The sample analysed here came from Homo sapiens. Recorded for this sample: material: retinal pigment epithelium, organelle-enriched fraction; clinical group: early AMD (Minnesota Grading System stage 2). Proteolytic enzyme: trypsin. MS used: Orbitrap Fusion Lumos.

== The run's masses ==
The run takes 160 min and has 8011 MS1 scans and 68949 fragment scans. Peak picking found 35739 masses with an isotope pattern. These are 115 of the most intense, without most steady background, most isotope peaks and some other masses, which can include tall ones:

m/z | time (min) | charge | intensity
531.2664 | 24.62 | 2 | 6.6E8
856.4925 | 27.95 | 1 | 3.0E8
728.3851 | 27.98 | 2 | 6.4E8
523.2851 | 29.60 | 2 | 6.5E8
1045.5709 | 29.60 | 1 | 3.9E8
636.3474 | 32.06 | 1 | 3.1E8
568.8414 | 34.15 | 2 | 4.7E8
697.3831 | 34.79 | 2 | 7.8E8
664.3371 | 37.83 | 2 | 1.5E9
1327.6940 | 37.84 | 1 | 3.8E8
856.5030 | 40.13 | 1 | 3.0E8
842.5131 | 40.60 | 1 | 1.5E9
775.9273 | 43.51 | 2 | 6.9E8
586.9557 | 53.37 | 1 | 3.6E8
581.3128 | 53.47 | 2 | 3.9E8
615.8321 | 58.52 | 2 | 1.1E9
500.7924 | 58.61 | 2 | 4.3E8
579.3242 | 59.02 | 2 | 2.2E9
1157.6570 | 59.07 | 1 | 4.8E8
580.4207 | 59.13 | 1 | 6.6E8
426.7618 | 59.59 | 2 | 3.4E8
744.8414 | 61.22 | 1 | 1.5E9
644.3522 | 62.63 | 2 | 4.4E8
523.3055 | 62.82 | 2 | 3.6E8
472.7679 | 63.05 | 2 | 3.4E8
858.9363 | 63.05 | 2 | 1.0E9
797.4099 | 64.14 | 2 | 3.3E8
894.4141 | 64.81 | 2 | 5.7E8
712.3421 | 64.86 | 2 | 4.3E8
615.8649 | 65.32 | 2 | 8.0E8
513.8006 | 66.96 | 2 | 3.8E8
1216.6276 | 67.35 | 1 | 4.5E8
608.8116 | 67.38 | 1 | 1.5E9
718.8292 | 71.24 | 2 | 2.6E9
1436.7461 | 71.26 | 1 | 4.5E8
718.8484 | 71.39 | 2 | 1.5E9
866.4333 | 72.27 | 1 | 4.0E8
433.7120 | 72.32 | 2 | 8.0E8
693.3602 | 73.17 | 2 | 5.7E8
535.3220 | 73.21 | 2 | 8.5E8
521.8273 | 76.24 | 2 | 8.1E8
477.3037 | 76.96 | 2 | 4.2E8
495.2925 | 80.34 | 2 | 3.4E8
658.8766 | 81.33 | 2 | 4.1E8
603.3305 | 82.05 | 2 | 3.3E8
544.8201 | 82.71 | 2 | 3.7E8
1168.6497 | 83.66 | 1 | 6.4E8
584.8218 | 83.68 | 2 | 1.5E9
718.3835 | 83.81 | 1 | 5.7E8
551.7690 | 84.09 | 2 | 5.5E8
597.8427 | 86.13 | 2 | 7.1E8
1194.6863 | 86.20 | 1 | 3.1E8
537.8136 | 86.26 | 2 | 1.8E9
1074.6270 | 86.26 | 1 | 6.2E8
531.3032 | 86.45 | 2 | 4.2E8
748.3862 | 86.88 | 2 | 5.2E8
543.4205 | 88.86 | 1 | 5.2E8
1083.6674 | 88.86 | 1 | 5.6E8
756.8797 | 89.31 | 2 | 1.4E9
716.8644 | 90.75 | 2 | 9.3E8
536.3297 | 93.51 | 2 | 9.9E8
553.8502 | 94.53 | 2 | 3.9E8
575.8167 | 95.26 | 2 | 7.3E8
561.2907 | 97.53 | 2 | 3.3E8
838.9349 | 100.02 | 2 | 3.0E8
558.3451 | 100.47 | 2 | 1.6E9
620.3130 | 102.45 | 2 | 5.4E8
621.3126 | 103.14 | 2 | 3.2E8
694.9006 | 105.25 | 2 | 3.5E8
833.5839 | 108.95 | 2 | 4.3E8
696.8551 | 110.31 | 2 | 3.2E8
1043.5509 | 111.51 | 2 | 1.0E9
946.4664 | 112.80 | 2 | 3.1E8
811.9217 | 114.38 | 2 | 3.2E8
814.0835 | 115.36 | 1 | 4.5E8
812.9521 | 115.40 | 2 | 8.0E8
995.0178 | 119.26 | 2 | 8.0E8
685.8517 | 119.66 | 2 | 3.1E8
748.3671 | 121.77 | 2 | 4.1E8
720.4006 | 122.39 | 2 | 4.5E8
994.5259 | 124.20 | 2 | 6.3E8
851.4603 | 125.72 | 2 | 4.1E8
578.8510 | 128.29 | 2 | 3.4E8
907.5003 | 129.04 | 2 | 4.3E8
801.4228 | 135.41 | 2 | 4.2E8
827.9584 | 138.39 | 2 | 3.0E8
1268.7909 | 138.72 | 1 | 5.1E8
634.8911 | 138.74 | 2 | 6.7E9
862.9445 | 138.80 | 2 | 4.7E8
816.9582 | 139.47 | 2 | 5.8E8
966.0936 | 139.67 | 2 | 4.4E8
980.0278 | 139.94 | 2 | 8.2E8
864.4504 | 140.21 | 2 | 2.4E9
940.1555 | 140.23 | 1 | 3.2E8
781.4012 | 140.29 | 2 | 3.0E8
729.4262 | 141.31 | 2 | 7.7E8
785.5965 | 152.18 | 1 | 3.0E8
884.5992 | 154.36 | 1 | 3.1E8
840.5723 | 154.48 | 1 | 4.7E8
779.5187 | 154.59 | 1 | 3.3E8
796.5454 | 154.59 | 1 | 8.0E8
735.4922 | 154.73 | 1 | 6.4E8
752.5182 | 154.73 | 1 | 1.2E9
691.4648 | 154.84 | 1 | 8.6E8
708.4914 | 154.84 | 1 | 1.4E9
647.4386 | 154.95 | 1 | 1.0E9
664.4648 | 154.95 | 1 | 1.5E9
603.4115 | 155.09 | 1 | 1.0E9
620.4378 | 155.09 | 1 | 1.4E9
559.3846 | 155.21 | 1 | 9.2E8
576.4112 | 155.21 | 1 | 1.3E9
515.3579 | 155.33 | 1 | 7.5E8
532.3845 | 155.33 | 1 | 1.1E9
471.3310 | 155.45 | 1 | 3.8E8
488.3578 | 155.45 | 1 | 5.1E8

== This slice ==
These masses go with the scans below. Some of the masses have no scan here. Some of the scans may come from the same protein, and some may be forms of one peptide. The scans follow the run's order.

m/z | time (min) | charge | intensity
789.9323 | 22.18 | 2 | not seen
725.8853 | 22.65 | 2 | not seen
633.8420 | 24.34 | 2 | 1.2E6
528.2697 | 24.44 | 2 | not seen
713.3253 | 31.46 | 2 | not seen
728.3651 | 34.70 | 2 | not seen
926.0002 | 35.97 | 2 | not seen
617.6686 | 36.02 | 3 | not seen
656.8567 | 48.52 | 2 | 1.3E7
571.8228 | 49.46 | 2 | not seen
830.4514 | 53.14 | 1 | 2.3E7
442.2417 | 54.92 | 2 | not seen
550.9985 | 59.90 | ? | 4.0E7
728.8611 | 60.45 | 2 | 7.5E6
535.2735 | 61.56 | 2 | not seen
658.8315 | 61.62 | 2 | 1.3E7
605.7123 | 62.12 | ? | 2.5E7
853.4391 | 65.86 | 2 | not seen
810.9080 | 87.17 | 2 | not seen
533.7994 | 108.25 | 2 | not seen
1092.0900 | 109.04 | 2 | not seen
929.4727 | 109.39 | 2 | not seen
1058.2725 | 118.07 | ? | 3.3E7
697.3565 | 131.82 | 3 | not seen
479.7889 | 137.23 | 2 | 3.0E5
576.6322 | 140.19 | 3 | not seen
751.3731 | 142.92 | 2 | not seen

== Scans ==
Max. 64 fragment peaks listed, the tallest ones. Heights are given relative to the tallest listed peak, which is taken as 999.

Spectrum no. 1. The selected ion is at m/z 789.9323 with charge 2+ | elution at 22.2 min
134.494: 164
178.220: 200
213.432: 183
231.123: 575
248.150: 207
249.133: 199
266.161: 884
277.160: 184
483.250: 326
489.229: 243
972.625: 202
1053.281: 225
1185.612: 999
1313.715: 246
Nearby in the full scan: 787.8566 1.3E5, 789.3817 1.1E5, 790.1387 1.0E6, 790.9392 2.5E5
What each peak is:
| m/z | ion |
|---|---|
| 1185.61 | y10 |
| 1313.72 | y11 |
| 266.16 | b2 |
| 248.15 | b2-H2O |
| 249.13 | b2-NH3 |
Candidate: KHKPQVSQQEELK
Probability: 60%
Close rivals: none in contention
From: Ubiquinol-cytochrome c reductase complex assembly factor 6 (UQCC6, Q69YU5), if the peptide is right

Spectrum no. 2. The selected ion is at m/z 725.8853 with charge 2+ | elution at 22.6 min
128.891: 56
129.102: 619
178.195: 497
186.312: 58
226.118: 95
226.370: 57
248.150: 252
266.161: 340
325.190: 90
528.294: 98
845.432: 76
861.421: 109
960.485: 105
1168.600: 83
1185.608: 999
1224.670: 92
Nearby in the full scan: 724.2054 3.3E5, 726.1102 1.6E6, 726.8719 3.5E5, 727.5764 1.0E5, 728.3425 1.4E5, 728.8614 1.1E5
What each peak is:
| m/z | ion |
|---|---|
| 861.42 | y7 |
| 960.49 | y8 |
| 1185.61 | y10 |
| 266.16 | b2 |
| 129.10 | y1-H2O |
| 1168.60 | y10-NH3 |
| 248.15 | b2-H2O |
| 226.12 | internal PQ |
| 325.19 | internal PQV |
Candidate: HKPQVSQQEELK
Probability: 90%
Close rivals: none in contention
From: Ubiquinol-cytochrome c reductase complex assembly factor 6 (UQCC6, Q69YU5)

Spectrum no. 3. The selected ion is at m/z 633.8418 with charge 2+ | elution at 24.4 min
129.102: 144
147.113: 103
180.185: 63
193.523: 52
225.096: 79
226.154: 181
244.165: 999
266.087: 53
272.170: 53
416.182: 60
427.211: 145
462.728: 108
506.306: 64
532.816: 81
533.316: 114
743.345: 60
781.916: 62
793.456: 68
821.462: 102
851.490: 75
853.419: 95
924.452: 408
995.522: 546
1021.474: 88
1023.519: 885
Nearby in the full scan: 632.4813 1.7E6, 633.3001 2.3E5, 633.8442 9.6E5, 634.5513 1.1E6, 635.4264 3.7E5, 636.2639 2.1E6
What each peak is:
| m/z | ion |
|---|---|
| 147.11 | y1 |
| 244.17 | y2 |
| 851.49 | y9 |
| 532.82 | y11^2 |
| 416.18 | b4 |
| 853.42 | b9 |
| 427.21 | b9^2 |
| 924.45 | b10 |
| 462.73 | b10^2 |
| 1023.52 | b11 |
| 129.10 | y1-H2O |
| 226.15 | y2-H2O |
| 995.52 | a11 |
Candidate: SN(deam)GRPPTAAAVPK
Probability: 95%
Close rivals: none in contention
From: Mechanosensitive cation channel TMEM63B (TMEM63B, Q5T3F8)

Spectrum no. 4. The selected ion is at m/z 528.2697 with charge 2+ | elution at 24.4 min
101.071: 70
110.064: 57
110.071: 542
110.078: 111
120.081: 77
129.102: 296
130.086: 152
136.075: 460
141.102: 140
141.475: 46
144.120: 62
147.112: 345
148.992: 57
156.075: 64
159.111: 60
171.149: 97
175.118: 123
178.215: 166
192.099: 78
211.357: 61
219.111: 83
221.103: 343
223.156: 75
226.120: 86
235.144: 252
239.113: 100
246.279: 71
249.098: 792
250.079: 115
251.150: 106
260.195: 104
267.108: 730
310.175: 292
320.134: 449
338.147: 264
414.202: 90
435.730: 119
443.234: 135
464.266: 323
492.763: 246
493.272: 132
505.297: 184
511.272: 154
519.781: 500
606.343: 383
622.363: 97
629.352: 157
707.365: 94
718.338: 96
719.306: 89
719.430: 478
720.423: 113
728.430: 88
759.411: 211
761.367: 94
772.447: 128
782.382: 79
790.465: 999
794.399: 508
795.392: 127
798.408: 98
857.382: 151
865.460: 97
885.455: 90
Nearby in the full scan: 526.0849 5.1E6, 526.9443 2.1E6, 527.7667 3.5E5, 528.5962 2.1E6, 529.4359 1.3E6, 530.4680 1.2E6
What each peak is: none made
Candidate: no confident match

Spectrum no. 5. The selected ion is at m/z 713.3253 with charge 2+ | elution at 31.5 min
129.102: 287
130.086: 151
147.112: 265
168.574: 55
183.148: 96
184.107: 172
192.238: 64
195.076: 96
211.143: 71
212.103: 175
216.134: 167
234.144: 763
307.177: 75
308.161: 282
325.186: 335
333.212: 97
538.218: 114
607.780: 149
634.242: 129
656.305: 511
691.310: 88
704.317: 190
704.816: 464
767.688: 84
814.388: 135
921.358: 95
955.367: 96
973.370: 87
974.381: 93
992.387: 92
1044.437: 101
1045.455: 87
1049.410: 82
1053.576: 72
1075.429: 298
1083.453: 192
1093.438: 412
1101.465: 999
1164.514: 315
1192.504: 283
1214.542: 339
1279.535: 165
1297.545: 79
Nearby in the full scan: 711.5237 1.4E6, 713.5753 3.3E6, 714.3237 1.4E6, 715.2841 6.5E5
What each peak is:
| m/z | ion |
|---|---|
| 147.11 | y1 |
| 234.14 | y2 |
| 333.21 | y3 |
| 1044.44 | y10 |
| 1101.47 | y11 |
| 1214.54 | y12 |
| 607.78 | y12^2 |
| 656.31 | y13^2 |
| 212.10 | b2 |
| 325.19 | b3 |
| 634.24 | b6 |
| 921.36 | b9 |
| 992.39 | b10 |
| 1093.44 | b11 |
| 1192.50 | b12 |
| 1279.54 | b13 |
| 129.10 | y1-H2O |
| 130.09 | y1-NH3 |
| 216.13 | y2-H2O |
| 1083.45 | y11-H2O |
| 195.08 | b2-NH3 |
| 307.18 | b3-H2O |
| 308.16 | b3-NH3 |
| 974.38 | b10-H2O |
| 1075.43 | b11-H2O |
| 184.11 | a2 |
| 1164.51 | a12 |
| 704.32 | p-H2O^2 |
| 704.82 | p-NH3^2 |
| 183.15 | internal PL-CO |
| 211.14 | internal PL |
Candidate: NPLGDDEASATVSK, carrying a sodium ion in place of a proton (+21.982 Da) at an undetermined site
Probability: 90%
Close rivals: none in contention
From: Rhodopsin (RHO, P08100)

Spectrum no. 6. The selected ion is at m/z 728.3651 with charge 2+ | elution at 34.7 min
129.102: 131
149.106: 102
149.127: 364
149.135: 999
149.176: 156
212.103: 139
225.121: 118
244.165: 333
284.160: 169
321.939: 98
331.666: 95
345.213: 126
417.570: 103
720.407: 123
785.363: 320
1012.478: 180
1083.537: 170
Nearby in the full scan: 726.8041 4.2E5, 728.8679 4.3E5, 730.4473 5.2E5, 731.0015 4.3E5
What each peak is:
| m/z | ion |
|---|---|
| 244.17 | y2 |
| 345.21 | y3 |
| 785.36 | y7 |
| 1012.48 | y9 |
| 1083.54 | y10 |
| 129.10 | y1-H2O |
| 284.16 | b3-H2O |
Candidate: LSTAANIGHMDTPK
Probability: 90%
Close rivals: none in contention
From: Solute carrier family 41 member 1 (SLC41A1, Q8IVJ1)

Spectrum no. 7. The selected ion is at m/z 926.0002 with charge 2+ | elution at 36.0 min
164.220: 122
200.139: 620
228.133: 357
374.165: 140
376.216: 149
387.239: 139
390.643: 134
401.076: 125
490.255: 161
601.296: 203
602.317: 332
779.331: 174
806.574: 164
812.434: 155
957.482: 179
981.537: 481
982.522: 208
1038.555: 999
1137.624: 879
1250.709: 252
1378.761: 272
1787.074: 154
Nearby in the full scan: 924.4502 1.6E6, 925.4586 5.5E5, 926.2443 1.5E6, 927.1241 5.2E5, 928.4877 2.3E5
What each peak is:
| m/z | ion |
|---|---|
| 376.22 | y4 |
| 602.32 | y6 |
| 981.54 | y10 |
| 1038.56 | y11 |
| 1137.62 | y12 |
| 1250.71 | y13 |
| 1378.76 | y14 |
| 812.43 | y17^2 |
| 228.13 | b2 |
| 601.30 | b6 |
| 200.14 | a2 |
| 374.17 | internal SSAQ |
Candidate: NISSAQIVGPGPKPEASAK
Probability: 90%
Close rivals: none in contention
From: IST1 homolog (IST1, P53990)

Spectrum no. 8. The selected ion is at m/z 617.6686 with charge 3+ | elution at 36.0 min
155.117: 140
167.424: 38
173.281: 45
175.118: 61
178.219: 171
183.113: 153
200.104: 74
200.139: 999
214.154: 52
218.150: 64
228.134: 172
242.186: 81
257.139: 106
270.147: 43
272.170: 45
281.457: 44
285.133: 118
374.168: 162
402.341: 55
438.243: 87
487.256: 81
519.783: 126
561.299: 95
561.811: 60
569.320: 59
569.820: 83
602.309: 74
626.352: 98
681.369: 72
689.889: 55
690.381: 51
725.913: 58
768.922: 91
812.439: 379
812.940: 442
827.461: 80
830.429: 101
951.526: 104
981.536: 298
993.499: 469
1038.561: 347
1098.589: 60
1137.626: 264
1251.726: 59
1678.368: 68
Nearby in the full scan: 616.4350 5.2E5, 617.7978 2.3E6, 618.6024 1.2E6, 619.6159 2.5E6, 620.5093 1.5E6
Same neutral mass as scan 7, in a different charge state and at about the same time. The peaks in common include scan 7's b2, y6, y10, y11, y12 and y17^2.
What each peak is:
| m/z | ion |
|---|---|
| 218.15 | y2 |
| 602.31 | y6 |
| 827.46 | y8 |
| 981.54 | y10 |
| 1038.56 | y11 |
| 519.78 | y11^2 |
| 1137.63 | y12 |
| 569.32 | y12^2 |
| 689.89 | y14^2 |
| 768.92 | y16^2 |
| 812.44 | y17^2 |
| 228.13 | b2 |
| 487.26 | y5-H2O |
| 681.37 | y14-NH3^2 |
| 200.14 | a2 |
| 200.10 | internal AQ |
| 374.17 | internal SSAQ |
| 569.82 | y12^2 iso1 |
| 812.94 | y17^2 iso1 |
Candidate: NISSAQIVGPGPKPEASAK
Probability: 99%
Close rivals: none in contention
From: IST1 homolog (IST1, P53990)

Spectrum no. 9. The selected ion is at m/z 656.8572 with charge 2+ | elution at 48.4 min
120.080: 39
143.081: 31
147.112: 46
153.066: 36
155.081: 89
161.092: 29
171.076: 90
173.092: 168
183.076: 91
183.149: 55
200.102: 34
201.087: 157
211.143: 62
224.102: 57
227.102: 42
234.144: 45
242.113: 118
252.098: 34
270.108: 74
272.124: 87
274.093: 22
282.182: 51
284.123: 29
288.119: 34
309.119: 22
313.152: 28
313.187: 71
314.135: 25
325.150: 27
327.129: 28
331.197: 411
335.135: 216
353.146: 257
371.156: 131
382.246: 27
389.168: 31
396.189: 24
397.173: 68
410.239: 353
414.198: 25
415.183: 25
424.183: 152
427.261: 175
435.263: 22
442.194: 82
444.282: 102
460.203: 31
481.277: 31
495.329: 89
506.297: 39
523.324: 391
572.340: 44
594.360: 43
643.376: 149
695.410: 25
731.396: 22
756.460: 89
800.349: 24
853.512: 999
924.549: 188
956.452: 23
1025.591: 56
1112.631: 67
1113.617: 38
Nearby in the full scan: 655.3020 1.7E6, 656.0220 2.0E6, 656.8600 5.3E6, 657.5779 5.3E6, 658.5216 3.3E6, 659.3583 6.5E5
What each peak is:
| m/z | ion |
|---|---|
| 147.11 | y1 |
| 234.14 | y2 |
| 331.20 | y3 |
| 444.28 | y4 |
| 572.34 | y5 |
| 643.38 | y6 |
| 756.46 | y7 |
| 853.51 | y8 |
| 427.26 | y8^2 |
| 924.55 | y9 |
| 1025.59 | y10 |
| 1112.63 | y11 |
| 201.09 | b2 |
| 288.12 | b3 |
| 389.17 | b4 |
| 460.20 | b5 |
| 313.19 | y3-H2O |
| 183.08 | b2-H2O |
| 270.11 | b3-H2O |
| 371.16 | b4-H2O |
| 442.19 | b5-H2O |
| 173.09 | a2 |
| 183.15 | internal PL-CO |
| 200.10 | internal AQ |
| 211.14 | internal PL |
| 282.18 | internal APL |
| 410.24 | internal PLAQ |
| 523.32 | internal PLAQI |
Candidate: EASTAPLAQIPSK
Probability: 99%
Close rivals: none in contention
From: Long-chain fatty acid transport protein 1 (SLC27A1, Q6PCB7)

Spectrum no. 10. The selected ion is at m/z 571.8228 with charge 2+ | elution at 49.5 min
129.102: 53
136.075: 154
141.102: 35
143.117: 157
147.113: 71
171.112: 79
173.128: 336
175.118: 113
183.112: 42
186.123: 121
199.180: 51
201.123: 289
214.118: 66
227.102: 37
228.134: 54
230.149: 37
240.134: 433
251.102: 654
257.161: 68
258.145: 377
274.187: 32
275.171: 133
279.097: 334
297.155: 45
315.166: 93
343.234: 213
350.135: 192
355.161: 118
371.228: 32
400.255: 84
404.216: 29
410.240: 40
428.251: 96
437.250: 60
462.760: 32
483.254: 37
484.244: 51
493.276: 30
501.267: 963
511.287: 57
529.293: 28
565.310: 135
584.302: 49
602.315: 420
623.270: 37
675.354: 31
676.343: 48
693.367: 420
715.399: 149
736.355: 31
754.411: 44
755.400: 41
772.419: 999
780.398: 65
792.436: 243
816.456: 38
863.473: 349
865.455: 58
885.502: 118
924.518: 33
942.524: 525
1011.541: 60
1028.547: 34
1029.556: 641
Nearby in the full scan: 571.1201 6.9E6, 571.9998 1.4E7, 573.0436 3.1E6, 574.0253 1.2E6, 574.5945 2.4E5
What each peak is:
| m/z | ion |
|---|---|
| 147.11 | y1 |
| 275.17 | y2 |
| 404.22 | y3 |
| 501.27 | y4 |
| 602.32 | y5 |
| 715.40 | y6 |
| 772.42 | y7 |
| 885.50 | y8 |
| 942.52 | y9 |
| 1029.56 | y10 |
| 201.12 | b2 |
| 258.15 | b3 |
| 371.23 | b4 |
| 428.25 | b5 |
| 129.10 | y1-H2O |
| 257.16 | y2-H2O |
| 483.25 | y4-H2O |
| 484.24 | y4-NH3 |
| 584.30 | y5-H2O |
| 754.41 | y7-H2O |
| 755.40 | y7-NH3 |
| 924.52 | y9-H2O |
| 462.76 | y9-H2O^2 |
| 1011.54 | y10-H2O |
| 183.11 | b2-H2O |
| 240.13 | b3-H2O |
| 410.24 | b5-H2O |
| 173.13 | a2 |
| 230.15 | a3 |
| 343.23 | a4 |
| 400.26 | a5 |
| 143.12 | internal GL-CO |
| 171.11 | internal GL |
| 227.10 | internal PE |
| 228.13 | internal GLG |
| 315.17 | internal SGLG |
| 355.16 | internal PEQ |
Candidate: ISGLGLTPEQK
Probability: 99%
Close rivals: none in contention
From: Apoptosis-inducing factor 1, mitochondrial (AIFM1, O95831)
Further peaks fit a co-eluting peptide: DYAVQQYVR [z=2] - y1 175.12, y2 274.19, b2 279.10, b3 350.14, y3 437.25, y4 565.31, y5 693.37, y6 792.44, y7 863.47

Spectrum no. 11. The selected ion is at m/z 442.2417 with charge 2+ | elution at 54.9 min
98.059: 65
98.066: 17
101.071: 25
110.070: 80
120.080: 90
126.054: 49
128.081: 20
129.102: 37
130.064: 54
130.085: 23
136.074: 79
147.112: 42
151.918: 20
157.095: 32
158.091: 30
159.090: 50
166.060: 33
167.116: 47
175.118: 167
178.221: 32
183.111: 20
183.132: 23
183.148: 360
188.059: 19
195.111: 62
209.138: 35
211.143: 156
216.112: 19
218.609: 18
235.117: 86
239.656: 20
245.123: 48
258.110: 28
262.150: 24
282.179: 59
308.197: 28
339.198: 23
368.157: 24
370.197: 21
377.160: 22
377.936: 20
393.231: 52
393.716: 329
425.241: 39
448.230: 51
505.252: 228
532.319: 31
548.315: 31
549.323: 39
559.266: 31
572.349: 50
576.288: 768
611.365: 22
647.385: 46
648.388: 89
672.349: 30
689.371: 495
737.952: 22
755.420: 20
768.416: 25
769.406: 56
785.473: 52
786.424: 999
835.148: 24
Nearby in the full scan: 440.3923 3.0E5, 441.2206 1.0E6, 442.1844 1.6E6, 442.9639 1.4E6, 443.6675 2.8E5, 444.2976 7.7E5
What each peak is:
| m/z | ion |
|---|---|
| 175.12 | y1 |
| 262.15 | y2 |
| 448.23 | y3 |
| 505.25 | y4 |
| 576.29 | y5 |
| 689.37 | y6 |
| 786.42 | y7 |
| 393.72 | y7^2 |
| 195.11 | b2 |
| 308.20 | b3 |
| 158.09 | y1-NH3 |
| 245.12 | y2-NH3 |
| 559.27 | y5-NH3 |
| 672.35 | y6-NH3 |
| 768.42 | y7-H2O |
| 167.12 | a2 |
| 183.15 | internal PL-CO |
| 211.14 | internal PL |
| 282.18 | internal PLA |
| 159.09 | immonium W |
Candidate: PPLAGWSR
Probability: 99%
Close rivals: none in contention
From: Rhodopsin (RHO, P08100)

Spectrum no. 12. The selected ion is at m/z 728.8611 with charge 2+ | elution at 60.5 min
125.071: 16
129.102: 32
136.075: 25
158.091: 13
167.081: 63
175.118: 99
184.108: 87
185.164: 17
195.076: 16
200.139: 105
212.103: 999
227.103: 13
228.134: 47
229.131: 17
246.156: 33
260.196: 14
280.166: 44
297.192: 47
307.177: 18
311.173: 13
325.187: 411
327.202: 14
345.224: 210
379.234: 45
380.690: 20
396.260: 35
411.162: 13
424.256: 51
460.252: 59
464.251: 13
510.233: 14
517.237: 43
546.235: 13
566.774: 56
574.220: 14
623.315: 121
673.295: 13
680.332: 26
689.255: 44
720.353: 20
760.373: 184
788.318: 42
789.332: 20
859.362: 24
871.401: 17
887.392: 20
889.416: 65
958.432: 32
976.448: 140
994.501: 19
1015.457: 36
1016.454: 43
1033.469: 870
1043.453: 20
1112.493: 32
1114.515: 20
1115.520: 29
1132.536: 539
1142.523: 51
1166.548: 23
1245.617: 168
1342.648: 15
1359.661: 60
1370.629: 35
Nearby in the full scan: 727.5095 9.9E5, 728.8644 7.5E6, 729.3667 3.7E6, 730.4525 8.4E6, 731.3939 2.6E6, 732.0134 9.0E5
What each peak is: none made
Candidate: unidentified

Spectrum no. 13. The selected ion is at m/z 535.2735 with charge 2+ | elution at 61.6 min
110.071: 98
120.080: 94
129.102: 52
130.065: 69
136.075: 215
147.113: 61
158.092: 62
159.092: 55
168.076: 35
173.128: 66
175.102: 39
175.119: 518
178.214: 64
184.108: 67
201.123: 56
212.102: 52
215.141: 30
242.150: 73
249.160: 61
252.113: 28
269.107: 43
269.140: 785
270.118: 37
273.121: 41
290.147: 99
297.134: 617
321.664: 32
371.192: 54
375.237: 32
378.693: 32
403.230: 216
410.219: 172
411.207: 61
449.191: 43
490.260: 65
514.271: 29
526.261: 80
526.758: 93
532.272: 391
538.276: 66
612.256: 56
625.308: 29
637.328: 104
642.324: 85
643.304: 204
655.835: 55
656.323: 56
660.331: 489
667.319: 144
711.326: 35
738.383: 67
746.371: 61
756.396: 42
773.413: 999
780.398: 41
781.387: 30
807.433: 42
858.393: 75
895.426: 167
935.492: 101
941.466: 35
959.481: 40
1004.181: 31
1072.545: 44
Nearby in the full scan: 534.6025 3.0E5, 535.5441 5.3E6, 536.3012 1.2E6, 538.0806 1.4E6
What each peak is: none made
Candidate: none found

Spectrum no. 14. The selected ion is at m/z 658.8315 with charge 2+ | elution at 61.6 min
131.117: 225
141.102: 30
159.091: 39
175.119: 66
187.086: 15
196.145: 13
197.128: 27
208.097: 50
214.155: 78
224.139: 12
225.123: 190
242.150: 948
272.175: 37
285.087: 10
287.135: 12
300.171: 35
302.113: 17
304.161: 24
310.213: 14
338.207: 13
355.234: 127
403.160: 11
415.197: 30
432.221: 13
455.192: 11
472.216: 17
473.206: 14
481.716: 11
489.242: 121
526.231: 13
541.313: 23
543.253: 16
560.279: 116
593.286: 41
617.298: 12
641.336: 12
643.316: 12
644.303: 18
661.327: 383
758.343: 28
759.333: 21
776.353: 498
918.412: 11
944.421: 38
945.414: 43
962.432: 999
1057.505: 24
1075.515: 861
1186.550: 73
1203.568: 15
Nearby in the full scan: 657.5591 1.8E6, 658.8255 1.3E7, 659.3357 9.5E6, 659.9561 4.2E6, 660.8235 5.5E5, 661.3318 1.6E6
What each peak is:
| m/z | ion |
|---|---|
| 175.12 | y1 |
| 304.16 | y2 |
| 432.22 | y3 |
| 489.24 | y4 |
| 560.28 | y5 |
| 661.33 | y6 |
| 776.35 | y7 |
| 962.43 | y8 |
| 481.72 | y8^2 |
| 1075.52 | y9 |
| 1203.57 | y10 |
| 242.15 | b2 |
| 355.23 | b3 |
| 541.31 | b4 |
| 287.14 | y2-NH3 |
| 415.20 | y3-NH3 |
| 472.22 | y4-NH3 |
| 543.25 | y5-NH3 |
| 643.32 | y6-H2O |
| 644.30 | y6-NH3 |
| 758.34 | y7-H2O |
| 759.33 | y7-NH3 |
| 944.42 | y8-H2O |
| 945.41 | y8-NH3 |
| 473.21 | y8-NH3^2 |
| 1057.51 | y9-H2O |
| 1186.55 | y10-NH3 |
| 593.29 | y10-H2O^2 |
| 224.14 | b2-H2O |
| 225.12 | b2-NH3 |
| 338.21 | b3-NH3 |
| 214.16 | a2 |
| 272.18 | internal IW-CO |
| 300.17 | internal IW |
| 302.11 | internal WD |
| 403.16 | internal WDT |
| 159.09 | immonium W |
Candidate: LQIWDTAGQER
Probability: 45%
Close rivals: LQLWDTAGQER (prob. 45%); IQLWDTAGQER (prob. 5%)
I/L variants: identical fragment masses.
From: Ras-related protein Rab-1A (RAB1A, P62820) (or a close relative)

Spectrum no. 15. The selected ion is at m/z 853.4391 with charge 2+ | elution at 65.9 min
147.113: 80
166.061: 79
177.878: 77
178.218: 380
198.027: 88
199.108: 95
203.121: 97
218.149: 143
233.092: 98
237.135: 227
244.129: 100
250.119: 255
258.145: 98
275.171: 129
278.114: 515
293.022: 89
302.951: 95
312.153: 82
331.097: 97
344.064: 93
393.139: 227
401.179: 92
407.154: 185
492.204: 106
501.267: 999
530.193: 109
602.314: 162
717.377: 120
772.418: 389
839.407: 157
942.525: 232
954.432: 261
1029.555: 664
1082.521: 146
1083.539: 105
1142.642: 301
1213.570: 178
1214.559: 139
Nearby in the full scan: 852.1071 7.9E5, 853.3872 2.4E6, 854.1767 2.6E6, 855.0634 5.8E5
Compared with scan 10, the neutral mass is about 563.23 Da heavier. Shared peaks include scan 10's y1, y2, y4, y5, y7, y9 and y10.
What each peak is:
| m/z | ion |
|---|---|
| 147.11 | y1 |
| 275.17 | y2 |
| 501.27 | y4 |
| 602.31 | y5 |
| 772.42 | y7 |
| 942.53 | y9 |
| 1029.56 | y10 |
| 1142.64 | y11 |
| 258.15 | y2-NH3 |
| 199.11 | internal TP |
| 401.18 | internal N(deam)ER |
Candidate: YN(deam)ERISGLGLTPEQK
Probability: 75%
Close rivals: YNERISGLGLTPEQK with an M+1 precursor (prob. 15%)
Deamidation and a 13C precursor both add about 1 Da.
From: Apoptosis-inducing factor 1, mitochondrial (AIFM1, O95831)

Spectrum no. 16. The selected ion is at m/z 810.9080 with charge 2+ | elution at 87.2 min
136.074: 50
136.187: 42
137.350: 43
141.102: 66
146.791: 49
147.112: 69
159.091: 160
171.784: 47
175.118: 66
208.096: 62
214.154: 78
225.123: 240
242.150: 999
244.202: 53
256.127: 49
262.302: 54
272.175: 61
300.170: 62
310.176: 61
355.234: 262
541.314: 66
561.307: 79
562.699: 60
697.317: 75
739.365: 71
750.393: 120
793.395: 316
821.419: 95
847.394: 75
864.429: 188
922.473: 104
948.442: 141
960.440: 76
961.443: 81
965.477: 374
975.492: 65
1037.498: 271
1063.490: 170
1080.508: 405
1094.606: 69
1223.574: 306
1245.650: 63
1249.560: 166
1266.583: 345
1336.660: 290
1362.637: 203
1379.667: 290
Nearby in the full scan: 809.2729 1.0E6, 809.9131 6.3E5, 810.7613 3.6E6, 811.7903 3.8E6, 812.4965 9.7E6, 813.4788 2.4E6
What each peak is:
| m/z | ion |
|---|---|
| 175.12 | y1 |
| 793.40 | y6 |
| 864.43 | y7 |
| 965.48 | y8 |
| 1080.51 | y9 |
| 1266.58 | y10 |
| 1379.67 | y11 |
| 242.15 | b2 |
| 355.23 | b3 |
| 541.31 | b4 |
| 1249.56 | y10-NH3 |
| 1362.64 | y11-NH3 |
| 225.12 | b2-NH3 |
| 214.15 | a2 |
| 272.18 | internal IW-CO |
| 300.17 | internal IW |
| 159.09 | immonium W |
Candidate: LQIWDTAGQER(cit)FR
Probability: 90%
Close rivals: none in contention
From: Ras-related protein Rab-1A (RAB1A, P62820) (or a close relative)

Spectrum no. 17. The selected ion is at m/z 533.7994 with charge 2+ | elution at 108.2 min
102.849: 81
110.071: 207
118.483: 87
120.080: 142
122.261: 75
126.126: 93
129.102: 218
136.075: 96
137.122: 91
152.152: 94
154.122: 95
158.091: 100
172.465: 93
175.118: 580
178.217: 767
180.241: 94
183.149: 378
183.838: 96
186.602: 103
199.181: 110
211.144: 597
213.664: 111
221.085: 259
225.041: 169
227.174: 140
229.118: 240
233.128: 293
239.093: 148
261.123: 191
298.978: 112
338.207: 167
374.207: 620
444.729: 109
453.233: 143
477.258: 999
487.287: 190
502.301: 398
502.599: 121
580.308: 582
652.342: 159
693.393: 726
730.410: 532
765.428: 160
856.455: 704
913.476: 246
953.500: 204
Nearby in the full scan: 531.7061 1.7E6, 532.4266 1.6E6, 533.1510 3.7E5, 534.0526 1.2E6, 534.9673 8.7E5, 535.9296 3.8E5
What each peak is:
| m/z | ion |
|---|---|
| 580.31 | y5 |
| 693.39 | y6 |
| 856.46 | y7 |
| 953.50 | y8 |
| 477.26 | y8^2 |
| 211.14 | b2 |
| 374.21 | b3 |
| 487.29 | b4 |
| 129.10 | y1-H2O |
| 183.15 | a2 |
| 233.13 | internal PY-CO |
| 261.12 | internal PY |
| 136.08 | immonium Y |
Candidate: IPYIAAYQK
Probability: 95%
Close rivals: none in contention
From: Malignant fibrous histiocytoma-amplified sequence 1 (MFHAS1, Q9Y4C4)

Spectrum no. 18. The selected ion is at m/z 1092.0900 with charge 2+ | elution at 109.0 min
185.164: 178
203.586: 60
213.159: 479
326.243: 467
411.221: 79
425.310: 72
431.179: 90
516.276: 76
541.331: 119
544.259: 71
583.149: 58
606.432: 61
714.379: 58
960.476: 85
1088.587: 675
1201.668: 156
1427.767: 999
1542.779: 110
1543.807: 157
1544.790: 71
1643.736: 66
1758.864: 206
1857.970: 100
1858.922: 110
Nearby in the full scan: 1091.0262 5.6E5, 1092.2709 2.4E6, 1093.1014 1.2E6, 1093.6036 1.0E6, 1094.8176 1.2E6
What each peak is:
| m/z | ion |
|---|---|
| 541.33 | y5 |
| 1088.59 | y9 |
| 1201.67 | y10 |
| 1427.77 | y12 |
| 714.38 | y12^2 |
| 1542.78 | y13 |
| 1758.86 | y15 |
| 213.16 | b2 |
| 326.24 | b3 |
| 425.31 | b4 |
| 185.16 | a2 |
Candidate: VLIVSEDPELPYMRPPLSK
Probability: 90%
Close rivals: none in contention
From: Apoptosis-inducing factor 1, mitochondrial (AIFM1, O95831)

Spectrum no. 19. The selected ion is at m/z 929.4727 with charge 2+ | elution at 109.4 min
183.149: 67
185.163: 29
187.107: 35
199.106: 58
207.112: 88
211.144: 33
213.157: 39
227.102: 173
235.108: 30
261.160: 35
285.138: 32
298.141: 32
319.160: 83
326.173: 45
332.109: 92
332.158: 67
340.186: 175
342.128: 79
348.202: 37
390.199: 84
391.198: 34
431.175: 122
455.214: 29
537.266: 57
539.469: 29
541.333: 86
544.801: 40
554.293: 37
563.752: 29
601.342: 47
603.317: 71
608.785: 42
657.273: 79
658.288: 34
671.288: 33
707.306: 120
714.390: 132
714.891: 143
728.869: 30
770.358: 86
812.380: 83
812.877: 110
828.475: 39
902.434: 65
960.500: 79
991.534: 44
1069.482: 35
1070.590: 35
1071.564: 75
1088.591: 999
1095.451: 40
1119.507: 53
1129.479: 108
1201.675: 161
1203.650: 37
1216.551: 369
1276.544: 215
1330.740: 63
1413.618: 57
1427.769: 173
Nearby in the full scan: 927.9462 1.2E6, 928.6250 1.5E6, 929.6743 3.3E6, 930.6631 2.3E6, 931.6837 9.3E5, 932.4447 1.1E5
Compared with scan 18, the neutral mass is about 325.23 Da lighter. The peaks in common include that scan's y5, y9, y10, y12 and y12^2.
What each peak is:
| m/z | ion |
|---|---|
| 541.33 | y5 |
| 828.48 | y7 |
| 991.53 | y8 |
| 1088.59 | y9 |
| 544.80 | y9^2 |
| 1201.68 | y10 |
| 601.34 | y10^2 |
| 1427.77 | y12 |
| 714.39 | y12^2 |
| 187.11 | b2 |
| 431.18 | b4 |
| 657.27 | b6 |
| 770.36 | b7 |
| 1070.59 | y9-H2O |
| 1071.56 | y9-NH3 |
| 298.14 | b3-H2O |
| 183.15 | internal LP-CO |
| 199.11 | internal PE-CO |
| 211.14 | internal LP |
| 227.10 | internal PE |
| 332.11 | internal SED |
| 340.19 | internal PEL |
| 342.13 | internal EDP |
| 455.21 | internal DPEL |
| 714.89 | y12^2 iso1 |
Candidate: VSEDPELPYMRPPLSK
Probability: 99%
Close rivals: none in contention
From: Apoptosis-inducing factor 1, mitochondrial (AIFM1, O95831)

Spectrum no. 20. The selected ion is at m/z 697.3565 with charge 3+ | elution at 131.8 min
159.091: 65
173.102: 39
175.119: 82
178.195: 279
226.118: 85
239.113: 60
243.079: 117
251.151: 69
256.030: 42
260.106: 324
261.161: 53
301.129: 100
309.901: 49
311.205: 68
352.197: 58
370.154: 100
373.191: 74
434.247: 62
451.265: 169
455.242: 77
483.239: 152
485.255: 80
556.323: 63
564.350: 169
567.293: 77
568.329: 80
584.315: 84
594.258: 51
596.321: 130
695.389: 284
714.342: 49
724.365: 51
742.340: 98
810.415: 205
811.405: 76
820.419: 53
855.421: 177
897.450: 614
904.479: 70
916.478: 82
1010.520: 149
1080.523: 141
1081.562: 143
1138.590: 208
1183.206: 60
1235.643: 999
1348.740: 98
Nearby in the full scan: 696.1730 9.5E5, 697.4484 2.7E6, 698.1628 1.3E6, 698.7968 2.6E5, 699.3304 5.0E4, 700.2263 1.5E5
What each peak is:
| m/z | ion |
|---|---|
| 175.12 | y1 |
| 451.27 | y3 |
| 564.35 | y4 |
| 695.39 | y5 |
| 810.42 | y6 |
| 897.45 | y7 |
| 1081.56 | y9 |
| 1138.59 | y10 |
| 1235.64 | y11 |
| 1348.74 | y12 |
| 260.11 | b2 |
| 373.19 | b3 |
| 742.34 | b6 |
| 855.42 | b7 |
| 1080.52 | b10 |
| 243.08 | b2-NH3 |
| 811.41 | b15-H2O^2 |
| 714.34 | a6 |
| 226.12 | internal PGA |
| 239.11 | internal TH |
| 251.15 | internal HL |
| 352.20 | internal THL |
| 370.15 | internal MTH |
| 483.24 | internal IMTH |
Candidate: MQIMTHLPGAISDMIYIR
Probability: 99%
Close rivals: none in contention
From: D-beta-hydroxybutyrate dehydrogenase, mitochondrial (BDH1, Q02338)

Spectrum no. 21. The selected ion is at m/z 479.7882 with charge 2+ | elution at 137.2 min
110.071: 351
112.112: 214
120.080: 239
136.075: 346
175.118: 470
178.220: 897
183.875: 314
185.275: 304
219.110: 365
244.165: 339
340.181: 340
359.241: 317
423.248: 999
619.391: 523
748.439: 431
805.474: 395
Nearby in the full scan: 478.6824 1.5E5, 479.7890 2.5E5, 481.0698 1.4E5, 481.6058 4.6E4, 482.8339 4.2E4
What each peak is:
| m/z | ion |
|---|---|
| 175.12 | y1 |
| 619.39 | y5 |
| 748.44 | y6 |
| 423.25 | y7^2 |
| 340.18 | b3 |
| 120.08 | immonium F |
Candidate: LPEALLFR
Probability: 99%
Close rivals: none in contention
From: Isoform 6 of Acyl-CoA-binding protein (DBI, P07108-6)

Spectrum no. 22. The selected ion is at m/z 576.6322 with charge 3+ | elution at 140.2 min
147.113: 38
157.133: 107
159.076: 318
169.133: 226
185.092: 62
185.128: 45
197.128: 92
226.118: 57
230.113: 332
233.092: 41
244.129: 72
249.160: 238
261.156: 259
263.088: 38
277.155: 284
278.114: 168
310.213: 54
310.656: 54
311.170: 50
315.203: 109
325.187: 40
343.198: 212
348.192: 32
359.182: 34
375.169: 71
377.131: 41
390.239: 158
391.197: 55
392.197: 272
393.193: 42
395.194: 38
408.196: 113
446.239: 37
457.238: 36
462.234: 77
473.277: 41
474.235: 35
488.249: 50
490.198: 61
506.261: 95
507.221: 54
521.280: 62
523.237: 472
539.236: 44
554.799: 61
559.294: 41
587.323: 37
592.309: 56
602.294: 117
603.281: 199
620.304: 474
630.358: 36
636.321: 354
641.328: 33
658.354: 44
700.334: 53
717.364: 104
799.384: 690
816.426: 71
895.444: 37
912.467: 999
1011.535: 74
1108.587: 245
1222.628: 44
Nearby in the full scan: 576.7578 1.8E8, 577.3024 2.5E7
What each peak is:
| m/z | ion |
|---|---|
| 147.11 | y1 |
| 261.16 | y2 |
| 392.20 | y3 |
| 523.24 | y4 |
| 636.32 | y5 |
| 799.38 | y6 |
| 912.47 | y7 |
| 1011.54 | y8 |
| 1108.59 | y9 |
| 554.80 | y9^2 |
| 1222.63 | y10 |
| 159.08 | b2 |
| 230.11 | b3 |
| 343.20 | b4 |
| 506.26 | b5 |
| 620.30 | b6 |
| 816.43 | b8 |
| 244.13 | y2-NH3 |
| 375.17 | y3-NH3 |
| 895.44 | y7-NH3 |
| 325.19 | b4-H2O |
| 488.25 | b5-H2O |
| 602.29 | b6-H2O |
| 603.28 | b6-NH3 |
| 700.33 | b7-NH3 |
| 315.20 | a4 |
| 592.31 | a6 |
| 157.13 | internal AI-CO |
| 169.13 | internal PV-CO |
| 185.13 | internal AI |
| 197.13 | internal PV |
| 249.16 | internal IY-CO |
| 263.09 | internal MM |
| 277.16 | internal IY |
| 278.11 | internal YN |
| 310.21 | internal PVI |
| 311.17 | internal NPV |
| 348.19 | internal AIY |
| 377.13 | internal MMN |
| 390.24 | internal IYI |
| 391.20 | internal IYN |
| 408.20 | internal YIM |
| 462.23 | internal AIYN |
| 473.28 | internal PVIY |
| 474.24 | internal YNPV |
| 521.28 | internal IYIM |
| 539.24 | internal YIMM |
Candidate: SAAIYNPVIYIMMNK
Probability: 99%
Close rivals: none in contention
From: Rhodopsin (RHO, P08100)

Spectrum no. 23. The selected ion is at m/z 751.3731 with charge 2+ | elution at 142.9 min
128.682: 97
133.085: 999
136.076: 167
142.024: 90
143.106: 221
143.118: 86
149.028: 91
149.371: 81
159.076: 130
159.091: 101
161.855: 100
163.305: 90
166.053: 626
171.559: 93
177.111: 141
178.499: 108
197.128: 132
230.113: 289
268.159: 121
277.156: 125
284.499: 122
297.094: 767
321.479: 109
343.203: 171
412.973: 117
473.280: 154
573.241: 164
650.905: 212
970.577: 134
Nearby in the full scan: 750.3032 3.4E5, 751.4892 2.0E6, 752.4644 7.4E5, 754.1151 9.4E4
Compared with scan 22, the neutral mass is about 226.14 Da lighter. Recurring here: scan 22's b2 and b3. Moved by the same mass: scan 22's y3 to 166.05 (y1 here), y4 to 297.09 (y2 here), y6 to 573.24 (y4 here).
What each peak is:
| m/z | ion |
|---|---|
| 166.05 | y1 |
| 297.09 | y2 |
| 573.24 | y4 |
| 159.08 | b2 |
| 230.11 | b3 |
| 136.08 | immonium Y |
Candidate: SAAIYNPVIYIMM(ox)
Probability: 98%
Close rivals: none in contention
From: Rhodopsin (RHO, P08100)

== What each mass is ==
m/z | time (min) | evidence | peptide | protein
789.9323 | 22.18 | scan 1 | KHKPQVSQQEELK (uncertain) | UQCC6, if the peptide is right
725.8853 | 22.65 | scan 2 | HKPQVSQQEELK | UQCC6
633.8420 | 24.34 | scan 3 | SN(deam)GRPPTAAAVPK | TMEM63B
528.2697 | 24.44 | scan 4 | unknown | -
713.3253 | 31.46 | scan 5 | NPLGDDEASATVSK + a sodium ion in place of a proton (+21.982 Da) (site open) | RHO
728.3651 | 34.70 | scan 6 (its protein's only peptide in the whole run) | LSTAANIGHMDTPK | SLC41A1 (rests on one peptide)
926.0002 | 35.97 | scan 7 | NISSAQIVGPGPKPEASAK | IST1
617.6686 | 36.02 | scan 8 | NISSAQIVGPGPKPEASAK | IST1
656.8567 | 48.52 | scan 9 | EASTAPLAQIPSK | SLC27A1
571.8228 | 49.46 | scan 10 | ISGLGLTPEQK | AIFM1
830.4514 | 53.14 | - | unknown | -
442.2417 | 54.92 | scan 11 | PPLAGWSR | RHO
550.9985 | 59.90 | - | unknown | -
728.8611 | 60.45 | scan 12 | unknown | -
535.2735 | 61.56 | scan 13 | unknown | -
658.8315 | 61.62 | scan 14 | LQIWDTAGQER (I or L uncertain) | RAB1A (or a close relative)
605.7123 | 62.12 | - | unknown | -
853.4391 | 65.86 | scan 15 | YN(deam)ERISGLGLTPEQK (uncertain) | AIFM1
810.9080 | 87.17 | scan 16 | LQIWDTAGQER(cit)FR | RAB1A (or a close relative)
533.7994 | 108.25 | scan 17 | IPYIAAYQK | MFHAS1
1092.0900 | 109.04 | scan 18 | VLIVSEDPELPYMRPPLSK | AIFM1
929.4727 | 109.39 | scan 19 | VSEDPELPYMRPPLSK | AIFM1
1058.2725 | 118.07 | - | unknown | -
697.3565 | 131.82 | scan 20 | MQIMTHLPGAISDMIYIR | BDH1
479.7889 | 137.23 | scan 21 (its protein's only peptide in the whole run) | LPEALLFR | DBI (rests on one peptide)
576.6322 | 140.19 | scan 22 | SAAIYNPVIYIMMNK | RHO
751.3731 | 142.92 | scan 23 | SAAIYNPVIYIMM(ox) | RHO

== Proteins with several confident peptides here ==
- Scans 5, 11, 22 and 23: 4 peptides of Rhodopsin (RHO, P08100). These scans cover residues 170-177, 297-311 and 326-339 of its 348 residues.
- Scans 10, 15, 18 and 19: 4 peptides of Apoptosis-inducing factor 1, mitochondrial (AIFM1, O95831). These scans cover residues 95-109 and 159-177 of its 613 residues.
- Scans 14 and 16: 2 peptides of Ras-related protein Rab-1A (RAB1A, P62820). These scans cover residues 62-74 of its 205 residues. Each could also come from a close relative.